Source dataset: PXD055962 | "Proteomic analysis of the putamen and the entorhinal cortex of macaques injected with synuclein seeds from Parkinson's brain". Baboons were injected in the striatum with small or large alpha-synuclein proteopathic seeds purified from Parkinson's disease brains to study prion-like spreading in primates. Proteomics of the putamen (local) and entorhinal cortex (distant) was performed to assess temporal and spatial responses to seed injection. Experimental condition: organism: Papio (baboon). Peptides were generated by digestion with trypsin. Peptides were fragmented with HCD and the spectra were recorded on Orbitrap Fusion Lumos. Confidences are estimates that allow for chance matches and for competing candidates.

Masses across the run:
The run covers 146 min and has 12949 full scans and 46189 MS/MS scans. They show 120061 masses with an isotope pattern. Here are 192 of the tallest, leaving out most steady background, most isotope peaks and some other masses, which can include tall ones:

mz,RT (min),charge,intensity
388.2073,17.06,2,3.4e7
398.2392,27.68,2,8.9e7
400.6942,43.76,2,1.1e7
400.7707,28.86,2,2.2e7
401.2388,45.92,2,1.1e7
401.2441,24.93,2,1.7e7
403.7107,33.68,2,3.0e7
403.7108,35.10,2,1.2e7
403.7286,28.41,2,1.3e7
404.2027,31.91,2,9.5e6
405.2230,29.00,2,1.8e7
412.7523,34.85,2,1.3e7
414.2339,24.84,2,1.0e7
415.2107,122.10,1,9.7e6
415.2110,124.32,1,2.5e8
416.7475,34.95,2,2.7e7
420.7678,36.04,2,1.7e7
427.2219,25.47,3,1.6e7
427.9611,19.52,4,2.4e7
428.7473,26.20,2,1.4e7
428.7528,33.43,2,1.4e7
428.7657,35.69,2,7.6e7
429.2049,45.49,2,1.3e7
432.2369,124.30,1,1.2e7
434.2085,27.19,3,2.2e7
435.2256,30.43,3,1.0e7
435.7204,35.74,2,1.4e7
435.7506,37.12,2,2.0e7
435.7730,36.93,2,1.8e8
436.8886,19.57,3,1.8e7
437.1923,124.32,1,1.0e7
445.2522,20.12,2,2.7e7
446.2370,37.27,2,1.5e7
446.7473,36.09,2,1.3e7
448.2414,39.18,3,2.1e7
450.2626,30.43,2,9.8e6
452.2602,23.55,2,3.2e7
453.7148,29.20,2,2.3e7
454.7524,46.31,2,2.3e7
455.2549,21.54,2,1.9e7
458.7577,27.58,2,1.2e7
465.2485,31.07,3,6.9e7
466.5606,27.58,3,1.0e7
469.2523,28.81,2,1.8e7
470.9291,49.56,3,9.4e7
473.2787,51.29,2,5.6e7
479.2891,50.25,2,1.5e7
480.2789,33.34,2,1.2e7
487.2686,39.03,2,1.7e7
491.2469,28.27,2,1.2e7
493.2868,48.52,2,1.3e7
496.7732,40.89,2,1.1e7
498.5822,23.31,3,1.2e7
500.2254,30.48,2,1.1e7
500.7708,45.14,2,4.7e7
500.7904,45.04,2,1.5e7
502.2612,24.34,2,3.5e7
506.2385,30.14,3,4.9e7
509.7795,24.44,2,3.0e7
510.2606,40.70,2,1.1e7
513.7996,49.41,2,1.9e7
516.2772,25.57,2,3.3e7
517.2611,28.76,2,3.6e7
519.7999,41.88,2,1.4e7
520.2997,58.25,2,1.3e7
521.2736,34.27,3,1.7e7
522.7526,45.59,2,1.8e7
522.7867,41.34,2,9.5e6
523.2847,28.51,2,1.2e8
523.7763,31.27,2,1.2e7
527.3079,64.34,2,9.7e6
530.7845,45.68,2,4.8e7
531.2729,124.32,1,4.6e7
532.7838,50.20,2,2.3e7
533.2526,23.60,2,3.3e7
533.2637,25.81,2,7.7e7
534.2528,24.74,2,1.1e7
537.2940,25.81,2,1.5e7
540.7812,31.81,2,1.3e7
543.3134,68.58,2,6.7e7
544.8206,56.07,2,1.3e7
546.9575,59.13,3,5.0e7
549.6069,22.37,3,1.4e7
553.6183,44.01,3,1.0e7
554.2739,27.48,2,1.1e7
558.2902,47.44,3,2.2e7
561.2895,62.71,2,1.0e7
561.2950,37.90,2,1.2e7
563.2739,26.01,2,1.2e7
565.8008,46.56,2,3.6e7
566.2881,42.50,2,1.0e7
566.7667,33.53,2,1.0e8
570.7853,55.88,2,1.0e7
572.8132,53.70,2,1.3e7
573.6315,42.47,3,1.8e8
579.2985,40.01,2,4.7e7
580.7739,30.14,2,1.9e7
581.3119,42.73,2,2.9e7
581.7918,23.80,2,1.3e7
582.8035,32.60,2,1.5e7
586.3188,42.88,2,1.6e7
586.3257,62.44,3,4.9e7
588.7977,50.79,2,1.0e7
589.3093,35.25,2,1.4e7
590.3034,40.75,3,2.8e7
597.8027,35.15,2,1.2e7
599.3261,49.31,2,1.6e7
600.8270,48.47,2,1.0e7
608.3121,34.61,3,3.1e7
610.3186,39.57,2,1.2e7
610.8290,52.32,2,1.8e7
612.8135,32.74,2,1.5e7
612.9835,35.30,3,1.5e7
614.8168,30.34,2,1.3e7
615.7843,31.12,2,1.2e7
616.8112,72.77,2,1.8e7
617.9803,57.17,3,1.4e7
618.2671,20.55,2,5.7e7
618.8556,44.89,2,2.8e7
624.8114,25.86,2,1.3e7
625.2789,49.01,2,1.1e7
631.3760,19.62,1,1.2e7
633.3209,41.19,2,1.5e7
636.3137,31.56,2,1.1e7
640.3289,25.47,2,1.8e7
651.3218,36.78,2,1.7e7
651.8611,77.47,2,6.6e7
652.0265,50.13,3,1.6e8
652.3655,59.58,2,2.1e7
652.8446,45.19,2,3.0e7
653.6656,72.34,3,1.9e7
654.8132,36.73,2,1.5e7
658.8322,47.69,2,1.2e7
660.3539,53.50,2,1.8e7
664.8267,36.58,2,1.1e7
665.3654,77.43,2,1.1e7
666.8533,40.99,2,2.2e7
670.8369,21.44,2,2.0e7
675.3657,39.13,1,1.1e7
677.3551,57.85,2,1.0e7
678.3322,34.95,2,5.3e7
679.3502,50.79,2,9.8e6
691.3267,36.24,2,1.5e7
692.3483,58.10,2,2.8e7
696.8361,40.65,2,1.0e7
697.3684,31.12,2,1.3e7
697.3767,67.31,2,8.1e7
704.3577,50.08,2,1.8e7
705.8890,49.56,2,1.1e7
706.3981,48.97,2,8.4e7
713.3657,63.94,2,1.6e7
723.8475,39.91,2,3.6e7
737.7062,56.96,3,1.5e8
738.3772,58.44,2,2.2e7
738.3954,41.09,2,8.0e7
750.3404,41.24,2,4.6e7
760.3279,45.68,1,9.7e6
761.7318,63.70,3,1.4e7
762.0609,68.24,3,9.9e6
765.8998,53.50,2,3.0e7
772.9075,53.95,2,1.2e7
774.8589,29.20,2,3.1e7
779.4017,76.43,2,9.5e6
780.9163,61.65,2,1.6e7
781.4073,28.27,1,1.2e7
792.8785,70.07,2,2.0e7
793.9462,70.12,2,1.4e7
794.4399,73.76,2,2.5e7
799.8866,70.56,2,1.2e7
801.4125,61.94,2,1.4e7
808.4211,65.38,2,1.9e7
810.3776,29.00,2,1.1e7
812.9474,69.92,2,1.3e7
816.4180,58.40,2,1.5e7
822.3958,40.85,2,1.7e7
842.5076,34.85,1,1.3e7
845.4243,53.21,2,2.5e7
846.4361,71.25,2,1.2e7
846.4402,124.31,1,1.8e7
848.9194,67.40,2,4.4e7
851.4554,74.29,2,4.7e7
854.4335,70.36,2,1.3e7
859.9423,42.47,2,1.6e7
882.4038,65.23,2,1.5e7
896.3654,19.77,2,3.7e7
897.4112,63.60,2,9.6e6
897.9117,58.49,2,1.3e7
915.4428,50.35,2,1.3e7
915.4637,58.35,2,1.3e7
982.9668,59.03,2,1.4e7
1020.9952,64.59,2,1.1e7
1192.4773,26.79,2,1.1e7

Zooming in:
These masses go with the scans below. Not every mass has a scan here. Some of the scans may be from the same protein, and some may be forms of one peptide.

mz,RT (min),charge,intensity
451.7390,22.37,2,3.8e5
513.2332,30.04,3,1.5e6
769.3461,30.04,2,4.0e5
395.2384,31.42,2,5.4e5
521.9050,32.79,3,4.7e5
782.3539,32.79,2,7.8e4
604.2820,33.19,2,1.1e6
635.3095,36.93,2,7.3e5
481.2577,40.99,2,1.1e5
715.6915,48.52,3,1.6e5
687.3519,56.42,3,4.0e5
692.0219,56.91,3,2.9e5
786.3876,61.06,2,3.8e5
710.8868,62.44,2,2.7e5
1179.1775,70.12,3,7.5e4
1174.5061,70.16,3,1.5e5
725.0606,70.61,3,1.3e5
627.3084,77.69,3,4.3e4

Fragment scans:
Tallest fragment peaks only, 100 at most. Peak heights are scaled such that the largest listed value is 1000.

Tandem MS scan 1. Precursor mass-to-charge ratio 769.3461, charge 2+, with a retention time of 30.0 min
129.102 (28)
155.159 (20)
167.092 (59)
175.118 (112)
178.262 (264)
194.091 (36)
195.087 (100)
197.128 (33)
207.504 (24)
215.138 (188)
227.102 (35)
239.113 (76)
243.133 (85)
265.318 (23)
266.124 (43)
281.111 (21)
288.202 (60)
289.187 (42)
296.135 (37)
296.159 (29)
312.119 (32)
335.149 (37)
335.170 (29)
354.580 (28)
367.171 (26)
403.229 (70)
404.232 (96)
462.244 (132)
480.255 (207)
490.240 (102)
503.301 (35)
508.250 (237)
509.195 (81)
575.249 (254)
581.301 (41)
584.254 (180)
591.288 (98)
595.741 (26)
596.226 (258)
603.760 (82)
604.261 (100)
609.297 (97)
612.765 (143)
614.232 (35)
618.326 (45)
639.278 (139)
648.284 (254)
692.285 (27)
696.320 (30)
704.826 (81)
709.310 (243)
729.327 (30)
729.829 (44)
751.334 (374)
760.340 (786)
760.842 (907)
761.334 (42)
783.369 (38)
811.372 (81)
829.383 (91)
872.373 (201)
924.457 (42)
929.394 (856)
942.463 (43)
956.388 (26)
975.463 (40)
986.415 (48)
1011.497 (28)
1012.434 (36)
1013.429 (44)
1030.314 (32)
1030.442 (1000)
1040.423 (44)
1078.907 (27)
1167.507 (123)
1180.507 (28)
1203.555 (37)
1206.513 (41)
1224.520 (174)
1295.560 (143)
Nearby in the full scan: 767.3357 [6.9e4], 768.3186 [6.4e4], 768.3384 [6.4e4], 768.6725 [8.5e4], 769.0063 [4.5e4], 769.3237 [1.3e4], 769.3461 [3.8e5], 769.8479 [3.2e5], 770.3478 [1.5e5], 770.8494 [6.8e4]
Proposed peptides:
  ELAGHTGYLSC[Propionamide]C[Carbamidomethyl]R | 90%
From: G protein subunit beta 1 (GNB1, A0A096N6G8, Papio anubis)
Peaks accounted for:
1030.442: y8
760.842: precursor-H2O++ iso1
929.394: y7
760.340: precursor-H2O++
596.226: y4
575.249: y9-H2O++
648.284: y11++
709.310: y5
508.250: b5
480.255: a5
872.373: y6
215.138: a2
584.254: y9++
1224.520: y10
612.765: y10++
1295.560: y11
639.278: y11-H2O++
1167.507: y9
175.118: y1
490.240: b5-H2O
604.261: y10-H2O++ iso1
195.087: int GH
591.288: b6-H2O
609.297: b6
829.383: b8
243.133: b2
603.760: y10-H2O++
509.195: y3
704.826: y12++
811.372: b8-H2O
239.113: int HT
167.092: int GH-CO
1013.429: y8-H2O iso1
266.124: int AGH
942.463: b9
924.457: b9-H2O
581.301: a6
1206.513: y10-H2O
296.135: int GHT
335.149: y2
1012.434: y8-H2O
296.159: b3-H2O
692.285: y5-NH3
367.171: int AGHT

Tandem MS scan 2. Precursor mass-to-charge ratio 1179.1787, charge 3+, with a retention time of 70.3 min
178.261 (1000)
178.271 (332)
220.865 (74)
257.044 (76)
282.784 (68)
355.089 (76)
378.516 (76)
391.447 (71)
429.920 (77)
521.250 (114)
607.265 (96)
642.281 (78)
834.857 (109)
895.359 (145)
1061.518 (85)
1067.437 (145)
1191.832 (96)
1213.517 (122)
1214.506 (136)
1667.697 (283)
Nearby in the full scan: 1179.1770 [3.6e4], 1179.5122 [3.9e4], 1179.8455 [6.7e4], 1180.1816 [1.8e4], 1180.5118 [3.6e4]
Proposed peptides:
  QTFTGHESDINAIC[Carbamidomethyl]FFPNGNAFATGSD[Methyl]DATC[Carbamidomethyl]R | 15%
  QTFTGHESDINAIC[Carbamidomethyl]FFPNGNAFATGSDD[Methyl]ATC[Carbamidomethyl]R | 15%
  QTFTGHESDINAIC[Carbamidomethyl]FFPNGNAFATGSDDATC[Carbamidomethyl]R[Methyl] | 10%
  something else | 60%
From: G protein subunit beta 1 (GNB1, A0A096N6G8, Papio anubis), if the peptide is right
Peaks accounted for, taking the likeliest candidate:
1667.697: y16
1067.437: y10
895.359: y8
1214.506: y11
1213.517: b11-NH3
607.265: b11-NH3++
642.281: b12-H2O++

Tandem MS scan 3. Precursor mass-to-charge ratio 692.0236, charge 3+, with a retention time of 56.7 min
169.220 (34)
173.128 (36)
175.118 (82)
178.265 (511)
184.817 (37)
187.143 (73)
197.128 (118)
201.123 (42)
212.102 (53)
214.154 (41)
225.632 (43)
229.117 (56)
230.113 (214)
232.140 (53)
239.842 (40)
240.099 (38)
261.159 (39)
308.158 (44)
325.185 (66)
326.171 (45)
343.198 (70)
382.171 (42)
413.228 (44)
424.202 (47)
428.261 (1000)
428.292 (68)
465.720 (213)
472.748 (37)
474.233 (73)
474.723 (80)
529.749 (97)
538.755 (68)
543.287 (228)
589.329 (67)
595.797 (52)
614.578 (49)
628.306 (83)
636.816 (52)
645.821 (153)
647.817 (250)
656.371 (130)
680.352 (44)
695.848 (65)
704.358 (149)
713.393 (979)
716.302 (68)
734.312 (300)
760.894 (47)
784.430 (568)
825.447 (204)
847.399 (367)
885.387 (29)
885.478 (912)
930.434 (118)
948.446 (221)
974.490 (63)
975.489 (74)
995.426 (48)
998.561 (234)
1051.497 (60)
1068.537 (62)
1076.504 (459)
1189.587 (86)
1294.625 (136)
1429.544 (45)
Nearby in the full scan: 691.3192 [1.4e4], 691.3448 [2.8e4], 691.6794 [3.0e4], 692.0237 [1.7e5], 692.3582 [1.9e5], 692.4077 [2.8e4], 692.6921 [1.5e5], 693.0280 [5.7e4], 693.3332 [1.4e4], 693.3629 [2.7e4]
Proposed peptides:
  K[Methyl]AC[Carbamidomethyl]GDSTLTQITAGLDPVGR | 75%
  KAC[Carbamidomethyl]GD[Methyl]STLTQITAGLDPVGR | 15%
From: a variant or close relative of G protein subunit beta 1 (GNB1, A0A096N6G8, Papio anubis)
Peaks accounted for, taking the likeliest candidate:
428.261: y4
713.393: y7
885.478: y9
784.430: y8
1076.504: b10
847.399: b8
734.312: b7
998.561: y10
543.287: y5
948.446: b9
230.113: int TQ
465.720: b9-H2O++
645.821: b12++
656.371: y6
930.434: b9-H2O
197.128: b2-NH3
529.749: b10-H2O++
1189.587: b11
175.118: y1
474.723: b9++
343.198: int LTQ
538.755: b10++
716.302: b7-H2O
325.185: int LTQ-H2O
229.117: int LD
232.140: y2
212.102: int TQ-H2O
636.816: b12-H2O++
424.202: b8++
326.171: int LDP
201.123: int LD-CO
214.154: b2

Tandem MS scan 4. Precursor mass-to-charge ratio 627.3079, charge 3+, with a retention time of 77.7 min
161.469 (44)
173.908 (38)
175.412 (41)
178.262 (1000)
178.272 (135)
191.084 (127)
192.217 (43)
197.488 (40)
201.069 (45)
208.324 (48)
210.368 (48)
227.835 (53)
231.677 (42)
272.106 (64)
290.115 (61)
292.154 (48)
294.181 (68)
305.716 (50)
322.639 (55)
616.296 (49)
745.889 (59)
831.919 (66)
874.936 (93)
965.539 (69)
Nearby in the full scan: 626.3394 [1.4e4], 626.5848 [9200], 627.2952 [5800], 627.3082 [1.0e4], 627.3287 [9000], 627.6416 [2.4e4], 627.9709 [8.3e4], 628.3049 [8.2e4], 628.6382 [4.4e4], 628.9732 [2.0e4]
Proposed peptides: unknown

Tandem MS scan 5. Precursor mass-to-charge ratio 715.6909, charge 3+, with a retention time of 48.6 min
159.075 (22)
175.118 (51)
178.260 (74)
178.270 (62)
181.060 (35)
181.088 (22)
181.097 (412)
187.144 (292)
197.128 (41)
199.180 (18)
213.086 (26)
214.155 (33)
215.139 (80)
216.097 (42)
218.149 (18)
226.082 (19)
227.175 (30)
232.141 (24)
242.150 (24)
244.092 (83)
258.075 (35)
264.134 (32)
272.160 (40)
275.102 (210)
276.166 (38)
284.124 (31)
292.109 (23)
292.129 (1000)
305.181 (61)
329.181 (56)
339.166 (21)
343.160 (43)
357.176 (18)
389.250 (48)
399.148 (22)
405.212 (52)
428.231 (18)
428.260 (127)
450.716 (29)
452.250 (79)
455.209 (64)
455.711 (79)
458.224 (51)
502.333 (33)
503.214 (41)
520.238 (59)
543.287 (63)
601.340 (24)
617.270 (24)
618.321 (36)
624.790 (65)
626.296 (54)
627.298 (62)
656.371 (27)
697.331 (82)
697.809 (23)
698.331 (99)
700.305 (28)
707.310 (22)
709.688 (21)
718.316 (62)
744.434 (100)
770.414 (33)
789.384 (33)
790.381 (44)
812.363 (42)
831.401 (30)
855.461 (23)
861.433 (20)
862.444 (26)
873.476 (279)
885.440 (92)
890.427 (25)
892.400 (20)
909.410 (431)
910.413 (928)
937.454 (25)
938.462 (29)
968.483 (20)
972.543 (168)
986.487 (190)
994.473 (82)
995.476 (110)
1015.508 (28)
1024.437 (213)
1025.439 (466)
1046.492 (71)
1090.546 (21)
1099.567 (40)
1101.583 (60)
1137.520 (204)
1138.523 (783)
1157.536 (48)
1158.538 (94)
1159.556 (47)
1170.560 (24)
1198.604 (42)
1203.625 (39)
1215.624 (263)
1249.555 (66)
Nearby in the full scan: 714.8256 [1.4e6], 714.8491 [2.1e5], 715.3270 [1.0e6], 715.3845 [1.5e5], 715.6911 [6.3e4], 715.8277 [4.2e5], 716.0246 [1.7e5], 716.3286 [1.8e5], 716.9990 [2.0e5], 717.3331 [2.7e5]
Proposed peptides:
  KAC[Carbamidomethyl]ADATLSQITN[Deamidated]NIDPVGR | 85%
  something else | 15%
From: G protein subunit beta 1 (GNB1, A0A096N6G8, Papio anubis)
Peaks accounted for:
986.487: y9
428.260: y4
885.440: y8
1046.492: b10
543.287: y5
718.316: b7
175.118: y1
1099.567: y10
770.414: y7
831.401: b8
450.716: b9-H2O++
700.305: b7-H2O
656.371: y6
232.141: y2
617.270: b6
709.688: precursor-H2O+++
968.483: y9-H2O

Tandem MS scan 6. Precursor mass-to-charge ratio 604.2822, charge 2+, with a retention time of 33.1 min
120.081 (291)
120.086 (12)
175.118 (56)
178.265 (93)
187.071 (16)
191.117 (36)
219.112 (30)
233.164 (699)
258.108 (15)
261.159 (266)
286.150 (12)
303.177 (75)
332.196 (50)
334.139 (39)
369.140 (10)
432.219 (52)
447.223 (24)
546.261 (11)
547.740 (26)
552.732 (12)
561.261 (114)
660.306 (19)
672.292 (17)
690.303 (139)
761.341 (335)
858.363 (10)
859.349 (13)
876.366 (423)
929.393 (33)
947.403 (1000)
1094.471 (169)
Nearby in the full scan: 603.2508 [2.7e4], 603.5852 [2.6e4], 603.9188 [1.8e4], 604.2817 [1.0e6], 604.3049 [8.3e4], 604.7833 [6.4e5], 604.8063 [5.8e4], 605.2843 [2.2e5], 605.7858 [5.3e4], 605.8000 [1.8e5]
Proposed peptides:
  LFADAEEEQR | 99%
From: Vesicle-fusing ATPase (NSF, A0A096P679, Papio anubis)
Peaks accounted for:
947.403: y8
233.164: a2
876.366: y7
761.341: y6
120.081: imm. F
261.159: b2
1094.471: y9
690.303: y5
561.261: y4
303.177: y2
175.118: y1
432.219: y3
332.196: b3
334.139: int FAD
191.117: int FA-CO
929.393: y8-H2O
219.112: int FA
547.740: y9++
447.223: b4
672.292: y5-H2O
187.071: int AD
258.108: int EQ
859.349: y7-NH3
286.150: y2-NH3
858.363: y7-H2O

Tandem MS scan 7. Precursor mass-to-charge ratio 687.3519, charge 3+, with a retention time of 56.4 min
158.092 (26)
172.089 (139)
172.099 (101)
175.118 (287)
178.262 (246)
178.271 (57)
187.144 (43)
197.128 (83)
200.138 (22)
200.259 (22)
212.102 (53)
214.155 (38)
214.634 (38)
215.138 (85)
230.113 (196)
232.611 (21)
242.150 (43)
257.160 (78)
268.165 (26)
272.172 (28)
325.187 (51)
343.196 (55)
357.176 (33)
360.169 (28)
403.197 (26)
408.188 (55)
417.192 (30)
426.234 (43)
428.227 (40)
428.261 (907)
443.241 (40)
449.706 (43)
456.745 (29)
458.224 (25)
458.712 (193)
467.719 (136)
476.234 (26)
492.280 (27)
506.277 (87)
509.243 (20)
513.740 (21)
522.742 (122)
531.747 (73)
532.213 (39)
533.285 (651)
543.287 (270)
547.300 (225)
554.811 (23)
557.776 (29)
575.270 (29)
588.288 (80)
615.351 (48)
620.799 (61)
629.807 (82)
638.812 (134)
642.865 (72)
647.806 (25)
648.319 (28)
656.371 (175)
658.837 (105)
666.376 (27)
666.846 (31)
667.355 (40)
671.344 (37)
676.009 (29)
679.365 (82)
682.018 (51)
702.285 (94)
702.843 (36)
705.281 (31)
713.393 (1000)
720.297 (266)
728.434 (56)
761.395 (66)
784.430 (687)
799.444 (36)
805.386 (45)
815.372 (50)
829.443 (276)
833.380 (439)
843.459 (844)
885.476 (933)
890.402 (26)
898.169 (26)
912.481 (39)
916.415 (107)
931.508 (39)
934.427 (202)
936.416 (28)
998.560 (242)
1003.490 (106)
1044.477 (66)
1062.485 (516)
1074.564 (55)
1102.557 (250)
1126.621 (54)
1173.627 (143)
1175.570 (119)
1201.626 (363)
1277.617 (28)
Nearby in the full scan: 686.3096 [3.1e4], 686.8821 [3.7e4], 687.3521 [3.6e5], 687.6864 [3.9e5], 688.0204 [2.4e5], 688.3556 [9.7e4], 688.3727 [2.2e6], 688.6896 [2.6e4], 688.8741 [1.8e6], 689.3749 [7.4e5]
Proposed peptides:
  KAC[Carbamidomethyl]GDSTLTQITAGLDPVGR | 99%
From: a variant or close relative of G protein subunit beta 1 (GNB1, A0A096N6G8, Papio anubis)
Peaks accounted for:
713.393: y7
885.476: y9
428.261: y4
784.430: y8
1062.485: b10
833.380: b8
175.118: y1
543.287: y5
720.297: b7
998.560: y10
934.427: b9
230.113: int TQ
458.712: b9-H2O++
656.371: y6
467.719: b9++
638.812: b12++
522.742: b10-H2O++
1175.570: b11
916.415: b9-H2O
702.285: b7-H2O
215.138: int TL
197.128: int PV
629.807: b12-H2O++
588.288: b11++
531.747: b10++
1044.477: b10-H2O
408.188: b8-H2O++
343.196: int LTQ
1126.621: y11
212.102: int TQ-H2O
325.187: int LTQ-H2O
815.372: b8-H2O
805.386: a8
187.144: int TL-CO
242.150: int QI
443.241: y9++
532.213: b5
214.634: y4++
214.155: int QI-CO
702.843: b14++
357.176: int AGLD
417.192: b4
360.169: b3
158.092: y1-NH3
554.811: y11-H2O++
200.138: b2

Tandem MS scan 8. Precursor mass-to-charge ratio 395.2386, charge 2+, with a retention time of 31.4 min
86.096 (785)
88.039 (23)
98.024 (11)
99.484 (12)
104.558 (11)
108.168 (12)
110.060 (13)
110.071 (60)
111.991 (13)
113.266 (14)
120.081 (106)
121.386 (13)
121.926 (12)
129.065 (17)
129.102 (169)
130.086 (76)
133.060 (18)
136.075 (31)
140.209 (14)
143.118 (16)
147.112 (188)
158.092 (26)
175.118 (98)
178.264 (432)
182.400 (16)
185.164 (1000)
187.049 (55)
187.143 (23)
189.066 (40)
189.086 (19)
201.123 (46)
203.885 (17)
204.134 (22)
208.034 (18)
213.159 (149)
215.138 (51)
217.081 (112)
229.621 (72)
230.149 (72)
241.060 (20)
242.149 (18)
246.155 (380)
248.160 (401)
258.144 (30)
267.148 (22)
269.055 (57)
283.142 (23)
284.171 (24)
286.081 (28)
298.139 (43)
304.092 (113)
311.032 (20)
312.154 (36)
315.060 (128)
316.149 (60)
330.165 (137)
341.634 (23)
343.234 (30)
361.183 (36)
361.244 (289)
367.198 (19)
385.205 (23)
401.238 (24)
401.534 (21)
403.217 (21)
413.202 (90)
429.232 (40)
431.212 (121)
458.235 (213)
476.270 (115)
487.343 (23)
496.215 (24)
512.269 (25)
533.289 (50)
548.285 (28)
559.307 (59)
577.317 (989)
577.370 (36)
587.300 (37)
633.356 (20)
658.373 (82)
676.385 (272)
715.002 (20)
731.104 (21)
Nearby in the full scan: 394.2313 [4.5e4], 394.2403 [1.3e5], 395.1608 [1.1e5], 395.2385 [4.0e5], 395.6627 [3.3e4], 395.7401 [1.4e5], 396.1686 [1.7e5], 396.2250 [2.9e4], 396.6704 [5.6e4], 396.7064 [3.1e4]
Proposed peptides:
  LVTDLTK | 95%
From: Albumin (ALB, A0A096MVE5, Papio anubis)
Peaks accounted for:
185.164: a2
577.317: y5
86.096: imm. L/I
248.160: y2
361.244: y3
676.385: y6
147.112: y1
129.102: y1-H2O
213.159: b2
330.165: int TDL
431.212: int TDLT
476.270: y4
217.081: int TD
658.373: y6-H2O
130.086: y1-NH3
230.149: y2-H2O
316.149: int VTD
559.307: y5-H2O
215.138: int LT
201.123: int VT
298.139: int VTD-H2O
429.232: b4
312.154: int TDL-H2O
343.234: y3-H2O
401.238: a4
88.039: imm. D
187.143: int LT-CO
189.086: int TD-CO

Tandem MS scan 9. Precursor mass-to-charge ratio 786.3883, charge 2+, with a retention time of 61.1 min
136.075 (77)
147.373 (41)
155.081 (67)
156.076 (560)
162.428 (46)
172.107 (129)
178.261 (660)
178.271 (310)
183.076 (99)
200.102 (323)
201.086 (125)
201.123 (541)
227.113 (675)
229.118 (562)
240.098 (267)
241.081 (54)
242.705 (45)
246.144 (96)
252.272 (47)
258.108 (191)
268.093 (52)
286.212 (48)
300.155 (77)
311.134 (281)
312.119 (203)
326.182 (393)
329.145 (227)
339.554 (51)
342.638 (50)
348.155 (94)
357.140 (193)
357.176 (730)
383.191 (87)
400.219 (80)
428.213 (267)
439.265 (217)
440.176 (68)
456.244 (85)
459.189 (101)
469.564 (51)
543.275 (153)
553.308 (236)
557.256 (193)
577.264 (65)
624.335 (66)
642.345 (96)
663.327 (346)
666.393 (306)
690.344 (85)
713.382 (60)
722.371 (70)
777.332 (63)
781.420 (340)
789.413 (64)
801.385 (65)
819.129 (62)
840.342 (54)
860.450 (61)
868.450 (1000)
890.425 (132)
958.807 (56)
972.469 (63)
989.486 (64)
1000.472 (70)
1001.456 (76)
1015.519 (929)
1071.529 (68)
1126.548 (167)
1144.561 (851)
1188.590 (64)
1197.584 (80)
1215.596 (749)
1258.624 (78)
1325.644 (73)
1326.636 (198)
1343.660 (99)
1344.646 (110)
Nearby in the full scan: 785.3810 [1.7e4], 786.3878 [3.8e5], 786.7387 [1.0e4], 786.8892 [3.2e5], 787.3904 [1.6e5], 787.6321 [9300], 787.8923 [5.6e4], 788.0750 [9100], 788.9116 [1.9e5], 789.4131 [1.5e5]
Proposed peptides:
  VEQAEFSDLNLVAH | 99%
From: Synapsin-1 (SYN1, A0A096NAC9, Papio anubis)
Peaks accounted for:
868.450: y8
1015.519: y9
1144.561: y10
1215.596: y11
357.176: b3
227.113: y2
229.118: b2
156.076: y1
201.123: a2
326.182: y3
663.327: y12-H2O++
781.420: y7
200.102: int QA
666.393: y6
311.134: int EQA-H2O
240.098: int EQ-H2O
428.213: b4
553.308: y5
329.145: int EQA
439.265: y4
1326.636: y12-NH3
557.256: b5
258.108: int EQ
1126.548: y10-H2O
172.107: int QA-CO
201.086: int AE
183.076: int AE-H2O
1343.660: y12
348.155: int AEF
456.244: int DLNL
1197.584: y11-H2O
400.219: a4
1001.456: b9-H2O
1325.644: y12-H2O

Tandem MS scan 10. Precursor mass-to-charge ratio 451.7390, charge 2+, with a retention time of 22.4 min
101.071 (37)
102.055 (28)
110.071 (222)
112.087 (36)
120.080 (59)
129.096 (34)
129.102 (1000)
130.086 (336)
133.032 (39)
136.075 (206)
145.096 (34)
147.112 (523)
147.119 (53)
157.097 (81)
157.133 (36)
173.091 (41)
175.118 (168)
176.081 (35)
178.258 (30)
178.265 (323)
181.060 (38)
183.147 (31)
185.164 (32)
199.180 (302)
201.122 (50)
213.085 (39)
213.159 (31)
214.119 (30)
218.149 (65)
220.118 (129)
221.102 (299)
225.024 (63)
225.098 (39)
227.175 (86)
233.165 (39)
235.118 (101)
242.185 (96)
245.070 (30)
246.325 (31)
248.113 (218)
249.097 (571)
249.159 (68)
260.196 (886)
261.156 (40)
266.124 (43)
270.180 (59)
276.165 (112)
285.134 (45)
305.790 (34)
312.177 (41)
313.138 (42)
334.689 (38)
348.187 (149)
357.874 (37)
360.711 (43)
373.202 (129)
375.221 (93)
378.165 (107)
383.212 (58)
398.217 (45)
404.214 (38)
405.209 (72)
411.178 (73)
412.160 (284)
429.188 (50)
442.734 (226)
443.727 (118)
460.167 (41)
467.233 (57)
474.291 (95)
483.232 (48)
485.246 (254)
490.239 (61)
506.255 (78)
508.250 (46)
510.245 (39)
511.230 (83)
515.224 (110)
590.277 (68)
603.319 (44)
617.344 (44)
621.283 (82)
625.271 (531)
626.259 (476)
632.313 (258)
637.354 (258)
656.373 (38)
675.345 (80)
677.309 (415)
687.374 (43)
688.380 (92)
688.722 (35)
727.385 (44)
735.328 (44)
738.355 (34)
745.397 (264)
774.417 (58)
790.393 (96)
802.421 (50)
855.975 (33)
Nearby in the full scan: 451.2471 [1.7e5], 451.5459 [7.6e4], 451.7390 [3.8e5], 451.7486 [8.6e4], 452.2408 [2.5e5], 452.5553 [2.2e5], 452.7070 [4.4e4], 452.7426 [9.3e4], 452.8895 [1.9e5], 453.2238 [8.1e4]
Proposed peptides:
  QHYVDLK | 99%
From: a variant or close relative of Nucleoside diphosphate kinase (A0A2I3MC14, Papio anubis)
Peaks accounted for:
129.102: y1-H2O
260.196: y2
249.097: b2-NH3
625.271: b5-H2O
147.112: y1
626.259: b5-NH3
130.086: y1-NH3
412.160: b3-NH3
637.354: y5
442.734: precursor-H2O++
110.071: imm. H
248.113: b2-H2O
136.075: imm. Y
515.224: int HYVD
378.165: int YVD
242.185: y2-H2O
474.291: y4
375.221: y3
511.230: b4-NH3
411.178: b3-H2O
774.417: y6
429.188: b3
266.124: b2
313.138: b5-H2O++
510.245: b4-H2O
101.071: a1
738.355: b6-H2O

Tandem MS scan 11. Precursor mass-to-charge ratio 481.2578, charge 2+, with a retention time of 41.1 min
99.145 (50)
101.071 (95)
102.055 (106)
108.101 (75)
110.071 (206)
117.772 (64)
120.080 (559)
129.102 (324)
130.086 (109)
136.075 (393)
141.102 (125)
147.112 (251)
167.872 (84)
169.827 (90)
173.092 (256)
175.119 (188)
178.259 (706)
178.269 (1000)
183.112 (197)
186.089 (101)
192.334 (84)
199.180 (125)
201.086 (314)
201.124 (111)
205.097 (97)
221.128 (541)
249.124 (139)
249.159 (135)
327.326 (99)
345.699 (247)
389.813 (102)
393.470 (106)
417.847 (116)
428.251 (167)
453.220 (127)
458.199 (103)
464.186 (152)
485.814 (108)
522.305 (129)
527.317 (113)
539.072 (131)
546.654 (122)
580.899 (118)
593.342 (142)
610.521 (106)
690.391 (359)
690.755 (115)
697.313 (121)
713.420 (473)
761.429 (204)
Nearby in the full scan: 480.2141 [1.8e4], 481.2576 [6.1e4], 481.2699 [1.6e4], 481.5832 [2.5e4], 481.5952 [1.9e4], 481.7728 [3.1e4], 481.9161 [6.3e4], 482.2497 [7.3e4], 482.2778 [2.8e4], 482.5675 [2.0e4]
Proposed peptides:
  AEAPALFSR | 99%
From: Protein tyrosine phosphatase, receptor type, N (Predicted) (PTPRN, B0CM60, Papio anubis)
Peaks accounted for:
120.080: imm. F
690.391: y6
201.086: b2
173.092: a2
345.699: y6++
761.429: y7
175.119: y1
593.342: y5
522.305: y4
102.055: imm. E

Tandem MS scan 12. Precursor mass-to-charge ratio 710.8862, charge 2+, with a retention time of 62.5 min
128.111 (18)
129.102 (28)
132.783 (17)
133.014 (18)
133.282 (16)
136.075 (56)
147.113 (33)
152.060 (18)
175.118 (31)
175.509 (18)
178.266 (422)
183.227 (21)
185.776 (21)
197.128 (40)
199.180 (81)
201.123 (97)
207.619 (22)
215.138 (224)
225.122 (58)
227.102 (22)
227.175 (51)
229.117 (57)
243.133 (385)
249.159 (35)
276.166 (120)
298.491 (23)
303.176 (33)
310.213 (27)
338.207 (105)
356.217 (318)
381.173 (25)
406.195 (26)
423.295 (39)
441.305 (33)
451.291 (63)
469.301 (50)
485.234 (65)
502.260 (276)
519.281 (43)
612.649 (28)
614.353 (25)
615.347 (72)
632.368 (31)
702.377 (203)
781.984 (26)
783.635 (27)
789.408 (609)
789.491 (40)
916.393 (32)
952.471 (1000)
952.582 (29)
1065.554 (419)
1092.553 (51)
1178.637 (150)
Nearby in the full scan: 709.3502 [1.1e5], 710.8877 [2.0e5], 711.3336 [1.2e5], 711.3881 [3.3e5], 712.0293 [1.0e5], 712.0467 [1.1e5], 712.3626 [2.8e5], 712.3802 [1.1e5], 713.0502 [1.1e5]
Proposed peptides:
  ELLLYSSLPETR | 99%
From: Alpha-1-syntrophin (CDK5RAP1, A0A8I5N6C2, Papio anubis)
Peaks accounted for:
952.471: y8
789.408: y7
1065.554: y9
243.133: b2
356.217: b3
502.260: y4
215.138: a2
702.377: y6
1178.637: y10
276.166: y2
338.207: b3-H2O
201.123: int SL
199.180: int LL-CO
615.347: y5
485.234: y4-NH3
451.291: b4-H2O
225.122: b2-H2O
136.075: imm. Y
227.175: int LL
469.301: b4
441.305: a4
175.118: y1
632.368: b5
614.353: b5-H2O
227.102: int PE

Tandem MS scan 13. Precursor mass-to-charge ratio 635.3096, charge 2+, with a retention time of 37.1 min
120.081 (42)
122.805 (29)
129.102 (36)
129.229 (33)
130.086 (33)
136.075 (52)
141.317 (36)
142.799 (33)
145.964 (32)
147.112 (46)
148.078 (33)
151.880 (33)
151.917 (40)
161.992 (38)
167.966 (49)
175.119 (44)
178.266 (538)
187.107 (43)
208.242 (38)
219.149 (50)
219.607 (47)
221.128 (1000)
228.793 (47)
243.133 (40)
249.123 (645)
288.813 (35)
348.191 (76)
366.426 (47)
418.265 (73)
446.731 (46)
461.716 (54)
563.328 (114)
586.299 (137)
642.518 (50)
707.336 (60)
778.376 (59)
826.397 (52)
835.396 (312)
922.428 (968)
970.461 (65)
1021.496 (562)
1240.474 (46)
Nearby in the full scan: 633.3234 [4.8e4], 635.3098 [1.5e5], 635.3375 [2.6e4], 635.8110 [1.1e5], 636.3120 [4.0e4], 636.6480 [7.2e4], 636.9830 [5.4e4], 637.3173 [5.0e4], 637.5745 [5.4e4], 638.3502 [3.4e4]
Proposed peptides: unassigned

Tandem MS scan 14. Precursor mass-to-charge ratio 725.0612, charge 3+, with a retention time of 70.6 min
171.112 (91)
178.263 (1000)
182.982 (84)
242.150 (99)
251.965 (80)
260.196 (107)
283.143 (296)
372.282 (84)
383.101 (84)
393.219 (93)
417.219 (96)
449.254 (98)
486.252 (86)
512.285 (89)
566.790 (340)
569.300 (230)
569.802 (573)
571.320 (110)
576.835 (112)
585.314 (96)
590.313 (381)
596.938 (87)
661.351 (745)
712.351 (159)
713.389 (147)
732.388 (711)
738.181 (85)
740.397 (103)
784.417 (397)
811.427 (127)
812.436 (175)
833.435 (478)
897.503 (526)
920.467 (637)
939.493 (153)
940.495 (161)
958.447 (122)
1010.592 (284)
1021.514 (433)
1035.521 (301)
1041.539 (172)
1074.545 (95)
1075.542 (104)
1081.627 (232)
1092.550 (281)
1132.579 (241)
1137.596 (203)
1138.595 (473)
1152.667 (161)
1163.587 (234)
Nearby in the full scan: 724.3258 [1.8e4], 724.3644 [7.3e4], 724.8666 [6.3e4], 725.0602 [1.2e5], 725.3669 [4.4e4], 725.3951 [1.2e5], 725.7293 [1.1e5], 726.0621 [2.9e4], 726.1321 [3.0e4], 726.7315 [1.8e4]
Proposed peptides:
  VKDELQALLAATSTAASQDIK | 99%
From: Alpha-1-syntrophin (CDK5RAP1, A0A8I5N6C2, Papio anubis)
Peaks accounted for:
661.351: y6
732.388: y7
920.467: y9
897.503: b8
833.435: y8
1021.514: y10
784.417: b7
590.313: y5
1010.592: b9
1092.550: y11
1163.587: y12
1081.627: b10
1152.667: b11
576.835: b11++
260.196: y2
1075.542: y11-H2O iso1
242.150: int LQ
449.254: b8++
417.219: y8++
1074.545: y11-H2O
486.252: y4-NH3

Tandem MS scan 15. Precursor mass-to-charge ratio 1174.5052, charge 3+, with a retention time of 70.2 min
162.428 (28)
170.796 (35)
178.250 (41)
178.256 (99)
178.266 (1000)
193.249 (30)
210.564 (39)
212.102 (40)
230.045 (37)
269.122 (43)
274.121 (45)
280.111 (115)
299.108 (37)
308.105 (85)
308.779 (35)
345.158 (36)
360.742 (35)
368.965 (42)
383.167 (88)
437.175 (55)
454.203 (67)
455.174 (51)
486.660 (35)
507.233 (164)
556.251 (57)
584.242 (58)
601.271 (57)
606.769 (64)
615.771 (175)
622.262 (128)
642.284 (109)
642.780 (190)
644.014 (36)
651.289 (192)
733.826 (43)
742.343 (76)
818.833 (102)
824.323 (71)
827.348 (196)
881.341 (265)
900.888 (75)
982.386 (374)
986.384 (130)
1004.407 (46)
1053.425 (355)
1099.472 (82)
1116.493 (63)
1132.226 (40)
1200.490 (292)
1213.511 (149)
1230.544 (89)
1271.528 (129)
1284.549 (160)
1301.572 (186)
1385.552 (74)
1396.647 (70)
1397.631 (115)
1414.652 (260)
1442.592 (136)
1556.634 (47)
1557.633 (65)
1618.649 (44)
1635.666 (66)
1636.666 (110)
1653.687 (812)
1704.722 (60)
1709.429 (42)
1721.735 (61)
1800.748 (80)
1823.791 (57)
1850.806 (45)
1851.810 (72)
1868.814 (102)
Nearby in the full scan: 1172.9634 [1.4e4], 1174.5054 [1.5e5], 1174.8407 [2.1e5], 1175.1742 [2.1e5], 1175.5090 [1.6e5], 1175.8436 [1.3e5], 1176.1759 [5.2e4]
Proposed peptides:
  QTFTGHESDINAIC[Carbamidomethyl]FFPNGNAFATGSDDATC[Carbamidomethyl]R | 99%
From: G protein subunit beta 1 (GNB1, A0A096N6G8, Papio anubis)
Peaks accounted for:
1653.687: y16
982.386: y9
1053.425: y10
1200.490: y11
881.341: y8
1414.652: b13
827.348: y16++
651.289: b12++
642.780: b12-NH3++
1301.572: b12
615.771: b11++
507.233: y4
1284.549: b12-NH3
1213.511: b11-NH3
1442.592: y14
986.384: b9-NH3
1271.528: y12
622.262: y5
280.111: int C[Carbamidomethyl]F-CO
1397.631: b13-NH3
1636.666: y16-NH3
642.284: b12-H2O++
1868.814: b16
818.833: y16-NH3++
1230.544: b11
383.167: int PNGN
308.105: int C[Carbamidomethyl]F
1099.472: b10-NH3
1800.748: y17
900.888: y17++
1851.810: b16-NH3
824.323: y7
1396.647: b13-H2O
454.203: int PNGNA
1635.666: y16-H2O
1557.633: y15 iso1
606.769: b11-H2O++
1116.493: b10
1704.722: b15-NH3
601.271: int PNGNAF
455.174: int C[Carbamidomethyl]FF
1556.634: y15
274.121: int IC[Carbamidomethyl]
1850.806: b16-H2O
269.122: int PNG
212.102: b2-H2O
345.158: int AIC[Carbamidomethyl]

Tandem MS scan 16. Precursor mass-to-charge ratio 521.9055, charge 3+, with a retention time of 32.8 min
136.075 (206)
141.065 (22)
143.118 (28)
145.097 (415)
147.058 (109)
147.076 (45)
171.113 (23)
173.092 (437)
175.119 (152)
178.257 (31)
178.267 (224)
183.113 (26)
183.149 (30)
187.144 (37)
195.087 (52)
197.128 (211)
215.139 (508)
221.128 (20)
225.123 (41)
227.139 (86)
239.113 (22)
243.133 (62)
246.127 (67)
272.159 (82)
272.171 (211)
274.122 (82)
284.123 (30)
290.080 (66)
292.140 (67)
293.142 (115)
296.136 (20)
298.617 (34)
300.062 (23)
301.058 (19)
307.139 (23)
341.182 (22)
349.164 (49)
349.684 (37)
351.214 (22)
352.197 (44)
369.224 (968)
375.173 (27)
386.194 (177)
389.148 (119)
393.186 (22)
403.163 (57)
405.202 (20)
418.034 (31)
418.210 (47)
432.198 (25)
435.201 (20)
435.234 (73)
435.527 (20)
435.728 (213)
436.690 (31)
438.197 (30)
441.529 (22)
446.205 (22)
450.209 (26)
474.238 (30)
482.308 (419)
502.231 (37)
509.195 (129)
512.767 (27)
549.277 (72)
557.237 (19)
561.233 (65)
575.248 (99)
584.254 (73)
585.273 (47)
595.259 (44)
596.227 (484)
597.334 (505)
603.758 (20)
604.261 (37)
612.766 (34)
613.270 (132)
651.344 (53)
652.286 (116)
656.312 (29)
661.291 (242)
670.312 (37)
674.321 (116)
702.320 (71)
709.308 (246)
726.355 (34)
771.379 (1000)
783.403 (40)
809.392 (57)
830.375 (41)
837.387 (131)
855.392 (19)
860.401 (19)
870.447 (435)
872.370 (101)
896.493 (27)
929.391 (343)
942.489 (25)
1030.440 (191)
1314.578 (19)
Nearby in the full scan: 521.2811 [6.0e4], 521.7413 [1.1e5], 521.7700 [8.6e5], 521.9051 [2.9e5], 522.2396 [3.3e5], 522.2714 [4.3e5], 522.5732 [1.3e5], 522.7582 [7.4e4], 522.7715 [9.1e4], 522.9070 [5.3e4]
Proposed peptides:
  ELPGHTGYLSC[Carbamidomethyl]C[Propionamide]R | 90%
From: a variant or close relative of G protein subunit beta 1 (GNB1, A0A096N6G8, Papio anubis)
Peaks accounted for:
215.139: a2
596.227: y4
929.391: y7
709.308: y5
661.291: y11++
136.075: imm. Y
1030.440: y8
175.119: y1
613.270: int PGHTGY
837.387: b8-H2O
509.195: y3
652.286: y11-H2O++
674.321: b7-H2O
872.370: y6
575.248: y9-H2O++
584.254: y9++
292.140: int PGH
243.133: b2
349.164: y2
225.123: b2-H2O
612.766: y10++
298.617: y4++
436.690: y6++
450.209: int PGHTG
393.186: int PGHT
603.758: y10-H2O++
296.136: int GHT
855.392: b8

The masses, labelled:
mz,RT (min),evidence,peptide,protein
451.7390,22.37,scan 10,QHYVDLK,a variant or close relative of Nucleoside diphosphate kinase (A0A2I3MC14)
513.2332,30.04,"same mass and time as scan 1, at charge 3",ELAGHTGYLSC[Propionamide]C[Carbamidomethyl]R,GNB1
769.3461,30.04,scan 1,ELAGHTGYLSC[Propionamide]C[Carbamidomethyl]R,GNB1
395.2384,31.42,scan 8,LVTDLTK,ALB
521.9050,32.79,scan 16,ELPGHTGYLSC[Carbamidomethyl]C[Propionamide]R,a variant or close relative of GNB1
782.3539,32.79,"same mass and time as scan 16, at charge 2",ELPGHTGYLSC[Carbamidomethyl]C[Propionamide]R,a variant or close relative of GNB1
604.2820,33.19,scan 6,LFADAEEEQR,NSF
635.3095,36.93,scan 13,unassigned,-
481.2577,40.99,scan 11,AEAPALFSR,PTPRN
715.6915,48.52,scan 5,KAC[Carbamidomethyl]ADATLSQITN[Deamidated]NIDPVGR,GNB1
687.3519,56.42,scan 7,KAC[Carbamidomethyl]GDSTLTQITAGLDPVGR,a variant or close relative of GNB1
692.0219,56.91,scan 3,K[Methyl]AC[Carbamidomethyl]GDSTLTQITAGLDPVGR (site uncertain),a variant or close relative of GNB1
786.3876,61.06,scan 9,VEQAEFSDLNLVAH,SYN1
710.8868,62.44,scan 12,ELLLYSSLPETR,CDK5RAP1
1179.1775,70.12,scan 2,QTFTGHESDINAIC[Carbamidomethyl]FFPNGNAFATGSD[Methyl]DATC[Carbamidomethyl]R (only a guess),"GNB1, if the peptide is right"
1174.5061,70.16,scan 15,QTFTGHESDINAIC[Carbamidomethyl]FFPNGNAFATGSDDATC[Carbamidomethyl]R,GNB1
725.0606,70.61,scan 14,VKDELQALLAATSTAASQDIK,CDK5RAP1
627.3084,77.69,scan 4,unassigned,-

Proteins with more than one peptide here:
- Scans 1, 3, 5, 7, 15 and 16: 5 peptides of G protein subunit beta 1 (GNB1, A0A096N6G8, Papio anubis) or of its close relatives. Scan 2 may belong here too.
- Scans 12 and 14: 2 peptides of Alpha-1-syntrophin (CDK5RAP1, A0A8I5N6C2, Papio anubis). These scans cover residues 275-295 and 320-331 of its 508 residues.